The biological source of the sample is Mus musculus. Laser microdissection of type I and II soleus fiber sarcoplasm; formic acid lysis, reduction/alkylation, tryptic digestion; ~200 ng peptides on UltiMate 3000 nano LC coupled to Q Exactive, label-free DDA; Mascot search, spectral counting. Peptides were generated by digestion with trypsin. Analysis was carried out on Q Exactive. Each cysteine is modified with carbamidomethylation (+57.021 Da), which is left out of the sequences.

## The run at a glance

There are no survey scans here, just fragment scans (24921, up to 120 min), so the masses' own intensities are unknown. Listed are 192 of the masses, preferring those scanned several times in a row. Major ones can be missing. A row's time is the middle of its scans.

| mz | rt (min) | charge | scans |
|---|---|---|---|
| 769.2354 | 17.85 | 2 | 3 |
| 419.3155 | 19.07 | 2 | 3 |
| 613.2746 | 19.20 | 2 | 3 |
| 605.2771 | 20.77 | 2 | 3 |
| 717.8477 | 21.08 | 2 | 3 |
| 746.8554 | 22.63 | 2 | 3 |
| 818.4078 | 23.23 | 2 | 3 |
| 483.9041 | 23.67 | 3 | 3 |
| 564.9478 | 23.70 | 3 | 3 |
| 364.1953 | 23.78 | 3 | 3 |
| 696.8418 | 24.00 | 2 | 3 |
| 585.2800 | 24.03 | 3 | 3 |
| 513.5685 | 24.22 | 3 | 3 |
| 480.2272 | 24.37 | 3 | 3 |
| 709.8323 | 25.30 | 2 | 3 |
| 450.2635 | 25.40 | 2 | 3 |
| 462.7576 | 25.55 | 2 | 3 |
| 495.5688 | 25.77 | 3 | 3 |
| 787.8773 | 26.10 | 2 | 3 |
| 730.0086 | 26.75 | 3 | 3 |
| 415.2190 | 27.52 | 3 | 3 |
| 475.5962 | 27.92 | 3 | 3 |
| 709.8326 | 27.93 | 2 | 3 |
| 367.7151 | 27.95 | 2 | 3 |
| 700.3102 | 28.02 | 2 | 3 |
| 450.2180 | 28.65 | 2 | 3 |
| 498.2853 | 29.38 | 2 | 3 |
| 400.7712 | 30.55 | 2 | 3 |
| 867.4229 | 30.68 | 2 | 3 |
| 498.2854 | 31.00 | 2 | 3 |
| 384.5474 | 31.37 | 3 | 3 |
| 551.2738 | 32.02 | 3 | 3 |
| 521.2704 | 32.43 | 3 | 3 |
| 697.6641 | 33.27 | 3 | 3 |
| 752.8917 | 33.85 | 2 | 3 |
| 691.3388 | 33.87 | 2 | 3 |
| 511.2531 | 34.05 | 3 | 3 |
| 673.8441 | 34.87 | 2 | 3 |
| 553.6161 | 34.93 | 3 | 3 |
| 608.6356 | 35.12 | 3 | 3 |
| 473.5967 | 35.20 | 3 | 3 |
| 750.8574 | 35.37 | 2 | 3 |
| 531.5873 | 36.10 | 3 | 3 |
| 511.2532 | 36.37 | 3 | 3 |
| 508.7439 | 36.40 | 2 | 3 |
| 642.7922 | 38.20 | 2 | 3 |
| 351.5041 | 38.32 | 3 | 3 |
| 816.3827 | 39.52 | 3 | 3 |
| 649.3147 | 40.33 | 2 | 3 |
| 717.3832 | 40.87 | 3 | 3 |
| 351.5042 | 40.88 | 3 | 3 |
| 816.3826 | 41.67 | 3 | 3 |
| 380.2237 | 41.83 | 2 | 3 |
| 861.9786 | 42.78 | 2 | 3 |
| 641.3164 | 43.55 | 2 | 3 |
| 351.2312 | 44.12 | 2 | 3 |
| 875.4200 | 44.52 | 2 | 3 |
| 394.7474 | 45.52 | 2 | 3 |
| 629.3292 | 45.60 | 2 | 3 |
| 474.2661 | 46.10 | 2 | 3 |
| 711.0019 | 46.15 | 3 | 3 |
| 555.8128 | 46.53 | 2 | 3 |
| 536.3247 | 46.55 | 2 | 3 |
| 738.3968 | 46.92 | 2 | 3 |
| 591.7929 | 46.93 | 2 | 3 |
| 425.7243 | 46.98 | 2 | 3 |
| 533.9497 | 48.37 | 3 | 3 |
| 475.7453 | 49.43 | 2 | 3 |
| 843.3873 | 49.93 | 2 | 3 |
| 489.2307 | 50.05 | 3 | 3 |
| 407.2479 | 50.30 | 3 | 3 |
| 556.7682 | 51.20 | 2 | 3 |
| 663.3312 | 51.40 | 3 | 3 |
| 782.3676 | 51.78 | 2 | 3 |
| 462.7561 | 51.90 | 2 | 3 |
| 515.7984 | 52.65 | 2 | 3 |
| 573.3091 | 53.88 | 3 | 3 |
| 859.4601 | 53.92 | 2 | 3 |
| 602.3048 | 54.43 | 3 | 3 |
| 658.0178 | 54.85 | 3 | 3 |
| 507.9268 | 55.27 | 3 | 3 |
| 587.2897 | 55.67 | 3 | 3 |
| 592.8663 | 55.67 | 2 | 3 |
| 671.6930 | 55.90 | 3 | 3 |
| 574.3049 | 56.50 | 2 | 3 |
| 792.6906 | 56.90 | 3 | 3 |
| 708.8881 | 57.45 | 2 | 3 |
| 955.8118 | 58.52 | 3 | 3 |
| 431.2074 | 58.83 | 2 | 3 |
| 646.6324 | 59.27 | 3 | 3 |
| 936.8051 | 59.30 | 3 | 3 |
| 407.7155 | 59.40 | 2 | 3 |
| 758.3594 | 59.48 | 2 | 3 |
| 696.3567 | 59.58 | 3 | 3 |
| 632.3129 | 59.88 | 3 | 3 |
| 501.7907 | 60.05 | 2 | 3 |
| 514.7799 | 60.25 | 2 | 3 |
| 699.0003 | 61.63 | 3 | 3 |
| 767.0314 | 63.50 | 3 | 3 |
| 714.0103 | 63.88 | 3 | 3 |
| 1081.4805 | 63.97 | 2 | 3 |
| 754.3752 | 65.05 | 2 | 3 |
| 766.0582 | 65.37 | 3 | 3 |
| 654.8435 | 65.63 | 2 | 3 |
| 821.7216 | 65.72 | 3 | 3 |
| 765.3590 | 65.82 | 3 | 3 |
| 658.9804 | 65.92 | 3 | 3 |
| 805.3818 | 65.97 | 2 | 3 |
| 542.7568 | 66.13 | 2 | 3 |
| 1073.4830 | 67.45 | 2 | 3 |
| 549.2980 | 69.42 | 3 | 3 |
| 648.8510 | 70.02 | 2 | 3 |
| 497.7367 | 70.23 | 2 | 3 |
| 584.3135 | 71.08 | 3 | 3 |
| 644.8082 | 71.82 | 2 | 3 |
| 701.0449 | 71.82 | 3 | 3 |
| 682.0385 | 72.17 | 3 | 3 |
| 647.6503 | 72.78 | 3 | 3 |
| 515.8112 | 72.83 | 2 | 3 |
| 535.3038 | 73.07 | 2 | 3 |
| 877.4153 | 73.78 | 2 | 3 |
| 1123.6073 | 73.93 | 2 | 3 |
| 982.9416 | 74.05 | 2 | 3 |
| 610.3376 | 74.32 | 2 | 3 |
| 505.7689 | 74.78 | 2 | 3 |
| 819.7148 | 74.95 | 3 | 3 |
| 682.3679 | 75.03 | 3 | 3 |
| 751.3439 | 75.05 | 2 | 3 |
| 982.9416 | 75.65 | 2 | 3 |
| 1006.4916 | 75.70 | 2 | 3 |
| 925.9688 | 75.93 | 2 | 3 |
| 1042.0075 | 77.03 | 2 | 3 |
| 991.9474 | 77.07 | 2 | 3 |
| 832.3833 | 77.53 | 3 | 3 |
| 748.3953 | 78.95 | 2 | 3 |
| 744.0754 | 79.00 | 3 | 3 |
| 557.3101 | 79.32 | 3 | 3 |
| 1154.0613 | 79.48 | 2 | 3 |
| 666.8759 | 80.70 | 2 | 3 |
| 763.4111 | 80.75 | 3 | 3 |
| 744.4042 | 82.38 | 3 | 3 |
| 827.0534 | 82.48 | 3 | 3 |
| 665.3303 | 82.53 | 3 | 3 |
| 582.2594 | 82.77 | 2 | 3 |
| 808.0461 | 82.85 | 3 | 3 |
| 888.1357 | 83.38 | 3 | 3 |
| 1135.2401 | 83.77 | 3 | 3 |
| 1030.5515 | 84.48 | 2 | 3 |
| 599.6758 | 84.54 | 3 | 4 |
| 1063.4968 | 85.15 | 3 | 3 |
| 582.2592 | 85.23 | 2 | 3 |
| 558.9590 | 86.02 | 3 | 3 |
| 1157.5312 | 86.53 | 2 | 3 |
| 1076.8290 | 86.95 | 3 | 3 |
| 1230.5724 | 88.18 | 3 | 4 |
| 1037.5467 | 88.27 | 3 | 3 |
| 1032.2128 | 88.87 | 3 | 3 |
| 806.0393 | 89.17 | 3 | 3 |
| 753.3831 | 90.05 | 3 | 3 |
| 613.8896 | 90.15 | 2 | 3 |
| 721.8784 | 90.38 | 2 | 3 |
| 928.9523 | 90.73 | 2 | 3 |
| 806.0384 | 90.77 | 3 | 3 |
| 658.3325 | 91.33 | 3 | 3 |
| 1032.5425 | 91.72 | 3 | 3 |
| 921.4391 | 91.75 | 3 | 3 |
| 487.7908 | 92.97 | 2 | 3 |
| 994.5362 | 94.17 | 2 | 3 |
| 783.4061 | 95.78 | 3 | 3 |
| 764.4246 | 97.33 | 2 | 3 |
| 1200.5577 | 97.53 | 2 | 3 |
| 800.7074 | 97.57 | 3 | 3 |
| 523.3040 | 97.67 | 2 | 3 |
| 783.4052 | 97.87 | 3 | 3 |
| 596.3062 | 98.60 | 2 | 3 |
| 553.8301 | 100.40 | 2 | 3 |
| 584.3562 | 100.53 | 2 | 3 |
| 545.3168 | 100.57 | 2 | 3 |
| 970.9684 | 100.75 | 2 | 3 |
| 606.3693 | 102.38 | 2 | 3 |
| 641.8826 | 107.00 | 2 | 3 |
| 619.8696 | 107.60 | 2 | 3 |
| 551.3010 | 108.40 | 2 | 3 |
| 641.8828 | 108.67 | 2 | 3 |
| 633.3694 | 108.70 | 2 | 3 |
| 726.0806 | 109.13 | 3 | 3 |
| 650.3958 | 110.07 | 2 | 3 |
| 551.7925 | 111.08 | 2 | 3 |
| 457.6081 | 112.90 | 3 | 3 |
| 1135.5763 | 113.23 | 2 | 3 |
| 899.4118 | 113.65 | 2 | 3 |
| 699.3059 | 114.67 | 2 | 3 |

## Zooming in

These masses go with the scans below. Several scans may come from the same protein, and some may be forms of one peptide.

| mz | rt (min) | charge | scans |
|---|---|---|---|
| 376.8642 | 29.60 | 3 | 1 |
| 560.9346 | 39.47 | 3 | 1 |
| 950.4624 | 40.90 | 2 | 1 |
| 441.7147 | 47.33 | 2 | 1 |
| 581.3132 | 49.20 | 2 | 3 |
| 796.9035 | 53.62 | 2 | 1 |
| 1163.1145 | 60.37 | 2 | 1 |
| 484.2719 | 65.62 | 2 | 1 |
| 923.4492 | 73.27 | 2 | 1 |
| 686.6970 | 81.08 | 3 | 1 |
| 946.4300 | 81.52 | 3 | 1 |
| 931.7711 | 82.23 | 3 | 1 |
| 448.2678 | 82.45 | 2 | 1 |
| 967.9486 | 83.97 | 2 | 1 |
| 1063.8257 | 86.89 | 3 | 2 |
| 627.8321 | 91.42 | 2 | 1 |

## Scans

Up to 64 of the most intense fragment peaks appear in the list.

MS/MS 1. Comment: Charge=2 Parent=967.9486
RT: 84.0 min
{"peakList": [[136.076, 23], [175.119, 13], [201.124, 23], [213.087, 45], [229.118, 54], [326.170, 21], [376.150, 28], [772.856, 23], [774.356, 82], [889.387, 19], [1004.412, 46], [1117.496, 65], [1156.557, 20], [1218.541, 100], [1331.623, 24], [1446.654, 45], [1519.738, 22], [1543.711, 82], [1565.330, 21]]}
Potential peptides: {"VEYPDLTIDDSYWYR": "very high"}
Protein: Laminin subunit alpha-2 (Lama2, Q60675)
Fragment assignments: 136.076 -> Y immonium; 175.119 -> y1; 201.124 -> a2; 213.087 -> int(PD); 229.118 -> b2; 326.170 -> int(PDL); 376.150 -> int(YPD); 774.356 -> y5; 889.387 -> y6; 1004.412 -> y7; 1117.496 -> y8; 1218.541 -> y9; 1331.623 -> y10; 1446.654 -> y11; 1543.711 -> y12

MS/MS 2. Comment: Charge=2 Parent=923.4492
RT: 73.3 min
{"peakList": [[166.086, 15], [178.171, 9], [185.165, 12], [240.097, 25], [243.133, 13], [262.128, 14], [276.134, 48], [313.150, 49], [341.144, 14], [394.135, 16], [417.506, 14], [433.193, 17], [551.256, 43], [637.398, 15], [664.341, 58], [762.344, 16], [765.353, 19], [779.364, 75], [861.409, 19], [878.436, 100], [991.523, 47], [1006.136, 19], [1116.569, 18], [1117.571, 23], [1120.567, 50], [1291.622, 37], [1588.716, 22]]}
Potential peptides: unassigned

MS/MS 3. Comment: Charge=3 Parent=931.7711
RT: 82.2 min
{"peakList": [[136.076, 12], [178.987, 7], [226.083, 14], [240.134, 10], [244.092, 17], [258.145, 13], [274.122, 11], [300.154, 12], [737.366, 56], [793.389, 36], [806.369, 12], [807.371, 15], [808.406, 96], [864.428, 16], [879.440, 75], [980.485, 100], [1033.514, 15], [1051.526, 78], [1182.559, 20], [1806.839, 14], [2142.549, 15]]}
Potential peptides: {"EKLCYVALDFENEMATAASSSSLEK": "high"}
Protein: Actin, alpha skeletal muscle (Acta1, P68134) (or a close relative)
Fragment assignments: 136.076 -> Y immonium; 226.083 -> int(EN-H2O); 240.134 -> b2-H2O; 244.092 -> int(EN); 258.145 -> b2; 274.122 -> int(LC); 300.154 -> int(ALD); 737.366 -> y7; 793.389 -> b6; 806.369 -> b13²⁺; 808.406 -> y8; 864.428 -> b7; 879.440 -> y9; 980.485 -> y10; 1033.514 -> y11-H2O; 1051.526 -> y11; 1182.559 -> y12

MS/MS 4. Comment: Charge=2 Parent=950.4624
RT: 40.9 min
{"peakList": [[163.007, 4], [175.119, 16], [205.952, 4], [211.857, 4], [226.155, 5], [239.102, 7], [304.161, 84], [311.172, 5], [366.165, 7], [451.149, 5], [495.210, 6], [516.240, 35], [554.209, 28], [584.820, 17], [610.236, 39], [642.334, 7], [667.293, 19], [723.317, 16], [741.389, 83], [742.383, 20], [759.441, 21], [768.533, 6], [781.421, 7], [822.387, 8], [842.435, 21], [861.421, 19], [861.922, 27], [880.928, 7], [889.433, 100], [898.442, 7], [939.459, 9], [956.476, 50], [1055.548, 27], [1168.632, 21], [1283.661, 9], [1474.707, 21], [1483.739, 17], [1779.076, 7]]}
Potential peptides: none found

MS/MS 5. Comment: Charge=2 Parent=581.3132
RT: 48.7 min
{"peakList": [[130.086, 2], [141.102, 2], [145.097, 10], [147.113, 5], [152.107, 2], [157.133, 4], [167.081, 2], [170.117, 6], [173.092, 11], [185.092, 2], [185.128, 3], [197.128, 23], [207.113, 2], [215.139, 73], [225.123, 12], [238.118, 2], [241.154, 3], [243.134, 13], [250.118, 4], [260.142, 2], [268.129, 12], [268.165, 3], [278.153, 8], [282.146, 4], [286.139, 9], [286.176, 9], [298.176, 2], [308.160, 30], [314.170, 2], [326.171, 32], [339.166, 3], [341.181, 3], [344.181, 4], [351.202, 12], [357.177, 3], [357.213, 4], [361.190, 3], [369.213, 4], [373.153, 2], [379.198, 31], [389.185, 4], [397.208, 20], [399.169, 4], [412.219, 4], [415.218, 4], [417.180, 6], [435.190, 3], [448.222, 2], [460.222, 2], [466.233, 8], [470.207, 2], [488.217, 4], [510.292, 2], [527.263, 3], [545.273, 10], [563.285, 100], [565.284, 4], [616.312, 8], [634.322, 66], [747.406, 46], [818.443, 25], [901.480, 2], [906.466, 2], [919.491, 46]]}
Potential peptides: {"EITALAPSTMK": "very high"}
Protein: Actin, alpha skeletal muscle (Acta1, P68134) (or a close relative)
Fragment assignments: 130.086 -> y1-NH3; 145.097 -> int(TA-CO); 147.113 -> y1; 157.133 -> int(AL-CO); 167.081 -> int(PS-H2O); 173.092 -> int(TA); 185.092 -> int(PS); 185.128 -> int(AL); 215.139 -> a2; 225.123 -> b2-H2O; 243.134 -> b2; 260.142 -> y2-H2O; 268.129 -> int(PST-H2O); 268.165 -> int(ITA-H2O); 278.153 -> y2; 282.146 -> y5²⁺; 286.139 -> int(PST); 286.176 -> int(ITA); 326.171 -> b3-H2O; 344.181 -> b3; 357.177 -> int(APST); 357.213 -> int(TALA); 361.190 -> y3-H2O; 369.213 -> int(LAPS); 379.198 -> y3; 397.208 -> b4-H2O; 415.218 -> b4; 417.180 -> int(PSTM); 448.222 -> y4-H2O; 466.233 -> y4; 510.292 -> b5-H2O; 545.273 -> y5-H2O; 563.285 -> y5; 616.312 -> y6-H2O; 634.322 -> y6; 747.406 -> y7; 818.443 -> y8; 901.480 -> y9-H2O; 919.491 -> y9

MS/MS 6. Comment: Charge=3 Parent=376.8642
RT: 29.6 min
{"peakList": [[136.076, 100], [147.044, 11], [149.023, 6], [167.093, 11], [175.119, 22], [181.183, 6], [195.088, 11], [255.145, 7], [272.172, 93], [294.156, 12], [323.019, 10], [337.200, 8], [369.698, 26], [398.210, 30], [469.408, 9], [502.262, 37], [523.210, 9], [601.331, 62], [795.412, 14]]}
Potential peptides: {"YGLGHVTEPR": "very high"}
Protein: Perilipin-4 (Plin4, O88492)
Fragment assignments: 136.076 -> Y immonium; 167.093 -> int(GH-CO); 175.119 -> y1; 195.088 -> int(GH); 255.145 -> y2-NH3; 272.172 -> y2; 294.156 -> int(GHV); 369.698 -> y6²⁺; 398.210 -> y7²⁺; 502.262 -> y4; 601.331 -> y5; 795.412 -> y7

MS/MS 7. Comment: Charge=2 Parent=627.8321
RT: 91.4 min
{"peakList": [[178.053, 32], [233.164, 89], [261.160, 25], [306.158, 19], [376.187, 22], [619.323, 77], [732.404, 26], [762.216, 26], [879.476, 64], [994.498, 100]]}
Potential peptides: {"FIDFLAIEMR": "very high"}
Protein: Laminin subunit alpha-2 (Lama2, Q60675)
Fragment assignments: 233.164 -> a2; 261.160 -> b2; 306.158 -> y2; 376.187 -> b3; 619.323 -> y5; 732.404 -> y6; 879.476 -> y7; 994.498 -> y8

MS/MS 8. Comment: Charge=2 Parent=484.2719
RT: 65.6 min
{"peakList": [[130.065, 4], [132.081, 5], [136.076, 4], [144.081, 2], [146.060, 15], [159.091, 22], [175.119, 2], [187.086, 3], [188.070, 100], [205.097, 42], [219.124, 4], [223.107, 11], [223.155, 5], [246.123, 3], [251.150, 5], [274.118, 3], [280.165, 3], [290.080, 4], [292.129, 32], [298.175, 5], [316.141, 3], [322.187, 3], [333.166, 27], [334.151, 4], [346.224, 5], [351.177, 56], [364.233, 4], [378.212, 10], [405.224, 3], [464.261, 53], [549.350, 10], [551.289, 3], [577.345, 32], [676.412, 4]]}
Potential peptides: unidentified

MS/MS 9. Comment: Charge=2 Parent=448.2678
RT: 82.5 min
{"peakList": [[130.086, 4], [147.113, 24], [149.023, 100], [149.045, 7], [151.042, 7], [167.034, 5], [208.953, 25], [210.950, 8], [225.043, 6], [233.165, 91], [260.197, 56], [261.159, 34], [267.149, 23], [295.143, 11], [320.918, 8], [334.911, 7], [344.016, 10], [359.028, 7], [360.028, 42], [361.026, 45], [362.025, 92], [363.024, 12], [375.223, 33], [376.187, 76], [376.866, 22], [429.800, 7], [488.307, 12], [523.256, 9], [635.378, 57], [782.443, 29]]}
Potential peptides: {"LFFLDLK": "very high"}
Protein: Long-chain fatty acid transport protein 1 (Slc27a1, Q60714)
Fragment assignments: 130.086 -> y1-NH3; 147.113 -> y1; 233.165 -> a2; 260.197 -> y2; 261.159 -> b2; 375.223 -> y3; 376.187 -> int(FLD); 488.307 -> y4; 523.256 -> int(FFLD); 635.378 -> y5; 782.443 -> y6

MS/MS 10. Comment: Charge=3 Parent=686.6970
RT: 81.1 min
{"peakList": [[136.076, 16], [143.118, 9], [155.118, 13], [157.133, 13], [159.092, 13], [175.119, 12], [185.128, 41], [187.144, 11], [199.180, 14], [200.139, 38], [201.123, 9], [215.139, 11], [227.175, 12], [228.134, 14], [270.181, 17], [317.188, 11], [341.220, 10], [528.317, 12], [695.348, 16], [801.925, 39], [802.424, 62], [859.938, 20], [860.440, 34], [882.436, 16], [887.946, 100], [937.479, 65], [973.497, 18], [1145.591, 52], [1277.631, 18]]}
Potential peptides: {"LAVGN(deam)GLRPAIWEEFTQR": "high"}
Protein: Long-chain fatty acid transport protein 1 (Slc27a1, Q60714)
Fragment assignments: 157.133 -> a2; 159.092 -> W immonium; 175.119 -> y1; 185.128 -> b2; 228.134 -> int(AVG); 341.220 -> b4; 801.925 -> y13²⁺; 802.424 -> y13²⁺ iso1; 887.946 -> y15²⁺; 937.479 -> y16²⁺

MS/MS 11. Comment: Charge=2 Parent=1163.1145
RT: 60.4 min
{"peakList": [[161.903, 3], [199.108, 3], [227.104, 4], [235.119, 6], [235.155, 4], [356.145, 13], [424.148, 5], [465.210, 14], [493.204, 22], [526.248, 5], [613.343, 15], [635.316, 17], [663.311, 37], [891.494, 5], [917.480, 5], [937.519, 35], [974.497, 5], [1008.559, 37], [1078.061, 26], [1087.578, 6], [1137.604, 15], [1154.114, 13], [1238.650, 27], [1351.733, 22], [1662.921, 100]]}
Potential peptides: {"VAPEEHPTLLTEAPLNPK(fo)ANR": "low"}
Protein: Actin, alpha skeletal muscle (Acta1, P68134) (or a close relative), if the peptide is right
Fragment assignments: 199.108 -> int(PT); 227.104 -> int(PE); 235.119 -> int(HP); 356.145 -> int(PEE); 465.210 -> int(EHPT); 493.204 -> int(PEEH); 526.248 -> b5; 613.343 -> y5; 635.316 -> a6; 663.311 -> b6; 891.494 -> y16-H2O²⁺; 937.519 -> y8; 974.497 -> b9; 1008.559 -> y9; 1078.061 -> y19²⁺; 1087.578 -> b10; 1137.604 -> y10; 1154.114 -> prec-H2O²⁺; 1238.650 -> y11; 1351.733 -> y12; 1662.921 -> y15

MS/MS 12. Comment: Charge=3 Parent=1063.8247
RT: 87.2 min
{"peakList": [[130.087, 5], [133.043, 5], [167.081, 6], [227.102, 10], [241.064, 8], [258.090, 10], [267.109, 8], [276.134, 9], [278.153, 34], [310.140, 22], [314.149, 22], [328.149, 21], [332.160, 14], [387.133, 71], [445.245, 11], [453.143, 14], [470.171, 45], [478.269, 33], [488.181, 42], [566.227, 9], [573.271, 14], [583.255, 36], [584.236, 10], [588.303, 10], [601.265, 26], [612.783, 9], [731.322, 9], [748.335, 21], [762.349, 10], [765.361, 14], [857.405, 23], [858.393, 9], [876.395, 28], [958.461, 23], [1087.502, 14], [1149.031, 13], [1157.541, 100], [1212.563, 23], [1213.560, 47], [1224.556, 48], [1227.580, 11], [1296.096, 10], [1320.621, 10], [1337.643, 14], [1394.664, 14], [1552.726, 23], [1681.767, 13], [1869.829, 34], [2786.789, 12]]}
Potential peptides: {"CPETLFQPSFIGMESAGIHETTYN(deam)SIMK": "high"}
Protein: Actin, alpha skeletal muscle (Acta1, P68134) (or a close relative)
Fragment assignments: 130.087 -> y1-NH3; 133.043 -> a1; 227.102 -> int(PE); 258.090 -> b2; 267.109 -> int(HE); 276.134 -> int(FQ); 278.153 -> y2; 310.140 -> int(PET-H2O); 314.149 -> int(PSF-H2O); 328.149 -> int(PET); 332.160 -> int(PSF); 387.133 -> b3; 445.245 -> int(PSFI); 470.171 -> b4-H2O; 478.269 -> y4; 488.181 -> b4; 573.271 -> a5; 583.255 -> b5-H2O; 588.303 -> int(PETLF); 601.265 -> b5; 612.783 -> y10²⁺; 748.335 -> b6; 857.405 -> y7; 858.393 -> b7-H2O; 876.395 -> b7; 958.461 -> y8; 1087.502 -> y9; 1149.031 -> y21-NH3²⁺; 1157.541 -> y21²⁺; 1212.563 -> y22-H2O²⁺; 1224.556 -> y10; 1320.621 -> b11; 1337.643 -> y11; 1394.664 -> y12; 1552.726 -> y14; 1681.767 -> y15; 1869.829 -> y17

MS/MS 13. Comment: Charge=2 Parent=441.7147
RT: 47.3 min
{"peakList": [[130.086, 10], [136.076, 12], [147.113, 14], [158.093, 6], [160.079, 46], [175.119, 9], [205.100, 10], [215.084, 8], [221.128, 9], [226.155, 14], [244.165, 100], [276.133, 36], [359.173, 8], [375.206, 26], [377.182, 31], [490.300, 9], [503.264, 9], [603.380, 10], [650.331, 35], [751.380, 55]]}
Potential peptides: {"MTFQMPK": "very high"}
Protein: Myozenin-1 (Myoz1, Q9JK37)
Fragment assignments: 130.086 -> y1-NH3; 147.113 -> y1; 205.100 -> a2; 215.084 -> b2-H2O; 226.155 -> y2-H2O; 244.165 -> y2; 276.133 -> int(FQ); 359.173 -> int(TFQ-H2O); 375.206 -> y3; 377.182 -> int(TFQ); 503.264 -> y4; 650.331 -> y5; 751.380 -> y6

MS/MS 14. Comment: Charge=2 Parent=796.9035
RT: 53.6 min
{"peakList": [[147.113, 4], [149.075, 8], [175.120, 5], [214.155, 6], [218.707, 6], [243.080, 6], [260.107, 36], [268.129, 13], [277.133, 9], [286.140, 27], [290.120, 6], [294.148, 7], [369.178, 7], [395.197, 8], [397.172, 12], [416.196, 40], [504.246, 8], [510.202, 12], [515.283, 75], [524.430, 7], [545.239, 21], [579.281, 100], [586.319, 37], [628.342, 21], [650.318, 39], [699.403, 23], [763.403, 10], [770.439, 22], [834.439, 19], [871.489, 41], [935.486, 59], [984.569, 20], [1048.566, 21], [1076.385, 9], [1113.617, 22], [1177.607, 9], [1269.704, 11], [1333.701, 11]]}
Potential peptides: {"MQK(fo)EITALAPSTM(ox)K": "high"}
Protein: Actin, alpha skeletal muscle (Acta1, P68134) (or a close relative)
Fragment assignments: 147.113 -> y1; 243.080 -> b2-NH3; 260.107 -> b2; 268.129 -> int(K(fo)E-H2O); 286.140 -> int(K(fo)E); 294.148 -> y2; 395.197 -> y3; 416.196 -> b3; 515.283 -> y5-CH4SO; 545.239 -> b4; 579.281 -> y5; 586.319 -> y6-CH4SO; 650.318 -> y6; 699.403 -> y7-CH4SO; 763.403 -> y7; 770.439 -> y8-CH4SO; 834.439 -> y8; 871.489 -> y9-CH4SO; 935.486 -> y9; 984.569 -> y10-CH4SO; 1048.566 -> y10; 1113.617 -> y11-CH4SO; 1177.607 -> y11; 1269.704 -> y12-CH4SO; 1333.701 -> y12

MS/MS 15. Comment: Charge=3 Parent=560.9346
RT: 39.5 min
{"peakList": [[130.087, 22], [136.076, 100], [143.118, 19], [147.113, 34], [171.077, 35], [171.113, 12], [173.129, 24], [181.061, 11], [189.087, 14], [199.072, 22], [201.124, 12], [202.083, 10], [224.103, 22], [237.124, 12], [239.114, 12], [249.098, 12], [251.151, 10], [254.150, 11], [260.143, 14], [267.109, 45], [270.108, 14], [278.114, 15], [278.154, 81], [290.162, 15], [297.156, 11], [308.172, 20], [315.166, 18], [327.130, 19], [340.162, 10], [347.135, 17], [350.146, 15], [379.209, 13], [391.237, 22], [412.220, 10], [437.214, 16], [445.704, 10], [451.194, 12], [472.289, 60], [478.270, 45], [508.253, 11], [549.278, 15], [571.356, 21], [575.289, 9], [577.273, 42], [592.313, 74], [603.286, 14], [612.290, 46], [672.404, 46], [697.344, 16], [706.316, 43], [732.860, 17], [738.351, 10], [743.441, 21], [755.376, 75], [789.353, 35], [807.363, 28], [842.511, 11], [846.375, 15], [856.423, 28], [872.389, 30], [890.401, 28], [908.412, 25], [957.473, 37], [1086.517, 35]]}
Potential peptides: {"ESAGIHETTYNSIMK": "very high"}
Protein: Actin, alpha skeletal muscle (Acta1, P68134) (or a close relative)
Fragment assignments: 130.087 -> y1-NH3; 136.076 -> Y immonium; 143.118 -> int(GI-CO); 147.113 -> y1; 171.113 -> int(GI); 173.129 -> int(SI-CO); 189.087 -> a2; 199.072 -> b2-H2O; 201.124 -> int(SI); 202.083 -> int(NS); 239.114 -> int(HE-CO); 249.098 -> int(HE-H2O); 251.151 -> int(IH); 260.143 -> y2-H2O; 267.109 -> int(HE); 270.108 -> b3-H2O; 278.114 -> int(YN); 278.154 -> y2; 297.156 -> int(NSI-H2O); 308.172 -> int(GIH); 315.166 -> int(NSI); 327.130 -> b4-H2O; 379.209 -> int(AGIH); 391.237 -> y3; 437.214 -> int(GIHE); 478.270 -> y4; 575.289 -> y5-NH3; 577.273 -> b6-H2O; 592.313 -> y5; 603.286 -> y10-H2O²⁺; 612.290 -> y10²⁺; 697.344 -> y12²⁺; 706.316 -> b7-H2O; 732.860 -> y13²⁺; 738.351 -> y6-NH3; 755.376 -> y6; 807.363 -> b8-H2O; 856.423 -> y7; 908.412 -> b9-H2O; 957.473 -> y8; 1086.517 -> y9

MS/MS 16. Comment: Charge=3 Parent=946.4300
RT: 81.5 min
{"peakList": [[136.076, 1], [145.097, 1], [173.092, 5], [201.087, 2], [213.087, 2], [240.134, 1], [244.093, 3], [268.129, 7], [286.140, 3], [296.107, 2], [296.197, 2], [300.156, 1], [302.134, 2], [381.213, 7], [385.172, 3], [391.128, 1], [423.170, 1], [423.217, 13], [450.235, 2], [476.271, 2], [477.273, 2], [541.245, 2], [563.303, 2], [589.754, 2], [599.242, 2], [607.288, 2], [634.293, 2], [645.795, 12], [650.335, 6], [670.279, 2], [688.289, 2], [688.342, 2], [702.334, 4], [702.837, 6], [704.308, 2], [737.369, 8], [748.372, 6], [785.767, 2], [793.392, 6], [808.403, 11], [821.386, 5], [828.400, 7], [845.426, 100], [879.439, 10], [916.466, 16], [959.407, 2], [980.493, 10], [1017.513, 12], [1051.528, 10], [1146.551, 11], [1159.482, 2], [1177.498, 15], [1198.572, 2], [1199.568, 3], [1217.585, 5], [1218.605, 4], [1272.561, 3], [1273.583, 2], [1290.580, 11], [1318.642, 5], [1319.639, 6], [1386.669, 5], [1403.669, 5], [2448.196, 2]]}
Relative to scan 3, the neutral mass is about 43.98 Da heavier. Recurring here: that scan's y7, y8, y9, y10 and y11.
Potential peptides: {"EK(fo)LCYVALDFENEM(ox)ATAASSSSLEK": "moderate", "(fo)-EKLCYVALDFENEM(ox)ATAASSSSLEK": "very low"}
Positional isomers that this scan does not fully resolve.
Protein: Actin, alpha skeletal muscle (Acta1, P68134) (or a close relative)
Fragment assignments, assuming the first: 136.076 -> Y immonium; 268.129 -> b2-H2O; 286.140 -> b2; 300.156 -> int(ALD); 381.213 -> b3-H2O; 391.128 -> int(NEM(ox)); 423.170 -> int(CYV); 476.271 -> y4; 541.245 -> b4-H2O; 563.303 -> y5; 650.335 -> y6; 704.308 -> b5-H2O; 737.369 -> y7; 793.392 -> a6; 808.403 -> y8; 821.386 -> b6; 879.439 -> y9; 980.493 -> y10; 1051.528 -> y11; 1198.572 -> y12; 1199.568 -> y12 iso1; 1272.561 -> b23-H2O²⁺

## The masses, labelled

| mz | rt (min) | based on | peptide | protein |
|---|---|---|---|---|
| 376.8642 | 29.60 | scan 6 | YGLGHVTEPR | Plin4 |
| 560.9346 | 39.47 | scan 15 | ESAGIHETTYNSIMK | Acta1 (or a close relative) |
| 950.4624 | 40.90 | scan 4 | unlabelled | - |
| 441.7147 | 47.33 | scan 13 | MTFQMPK | Myoz1 |
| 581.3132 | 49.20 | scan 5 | EITALAPSTMK | Acta1 (or a close relative) |
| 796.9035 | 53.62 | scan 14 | MQK(fo)EITALAPSTM(ox)K | Acta1 (or a close relative) |
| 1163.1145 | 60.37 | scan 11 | VAPEEHPTLLTEAPLNPK(fo)ANR (only a guess) | Acta1 (or a close relative), if the peptide is right |
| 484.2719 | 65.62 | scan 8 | unlabelled | - |
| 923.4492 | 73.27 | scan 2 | unlabelled | - |
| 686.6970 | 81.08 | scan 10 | LAVGN(deam)GLRPAIWEEFTQR | Slc27a1 |
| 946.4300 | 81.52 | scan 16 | EK(fo)LCYVALDFENEM(ox)ATAASSSSLEK (site uncertain) | Acta1 (or a close relative) |
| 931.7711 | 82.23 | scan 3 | EKLCYVALDFENEMATAASSSSLEK | Acta1 (or a close relative) |
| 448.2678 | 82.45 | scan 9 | LFFLDLK | Slc27a1 |
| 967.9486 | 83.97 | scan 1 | VEYPDLTIDDSYWYR | Lama2 |
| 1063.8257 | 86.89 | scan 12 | CPETLFQPSFIGMESAGIHETTYN(deam)SIMK | Acta1 (or a close relative) |
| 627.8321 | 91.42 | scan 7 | FIDFLAIEMR | Lama2 |

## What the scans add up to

- Scans 1 and 7: 2 peptides of Laminin subunit alpha-2 (Lama2, Q60675). These scans cover residues 2187-2196 and 2213-2227 of its 3118 residues.
- Scans 3, 5, 12, 14, 15 and 16: 5 peptides of Actin, alpha skeletal muscle (Acta1, P68134). These scans cover residues 216-240, 259-286 and 315-328 of its 377 residues. Each could also come from a close relative. Scan 11 may belong here too.
- Scans 9 and 10: 2 peptides of Long-chain fatty acid transport protein 1 (Slc27a1, Q60714). These scans cover residues 360-377 and 618-624 of its 646 residues.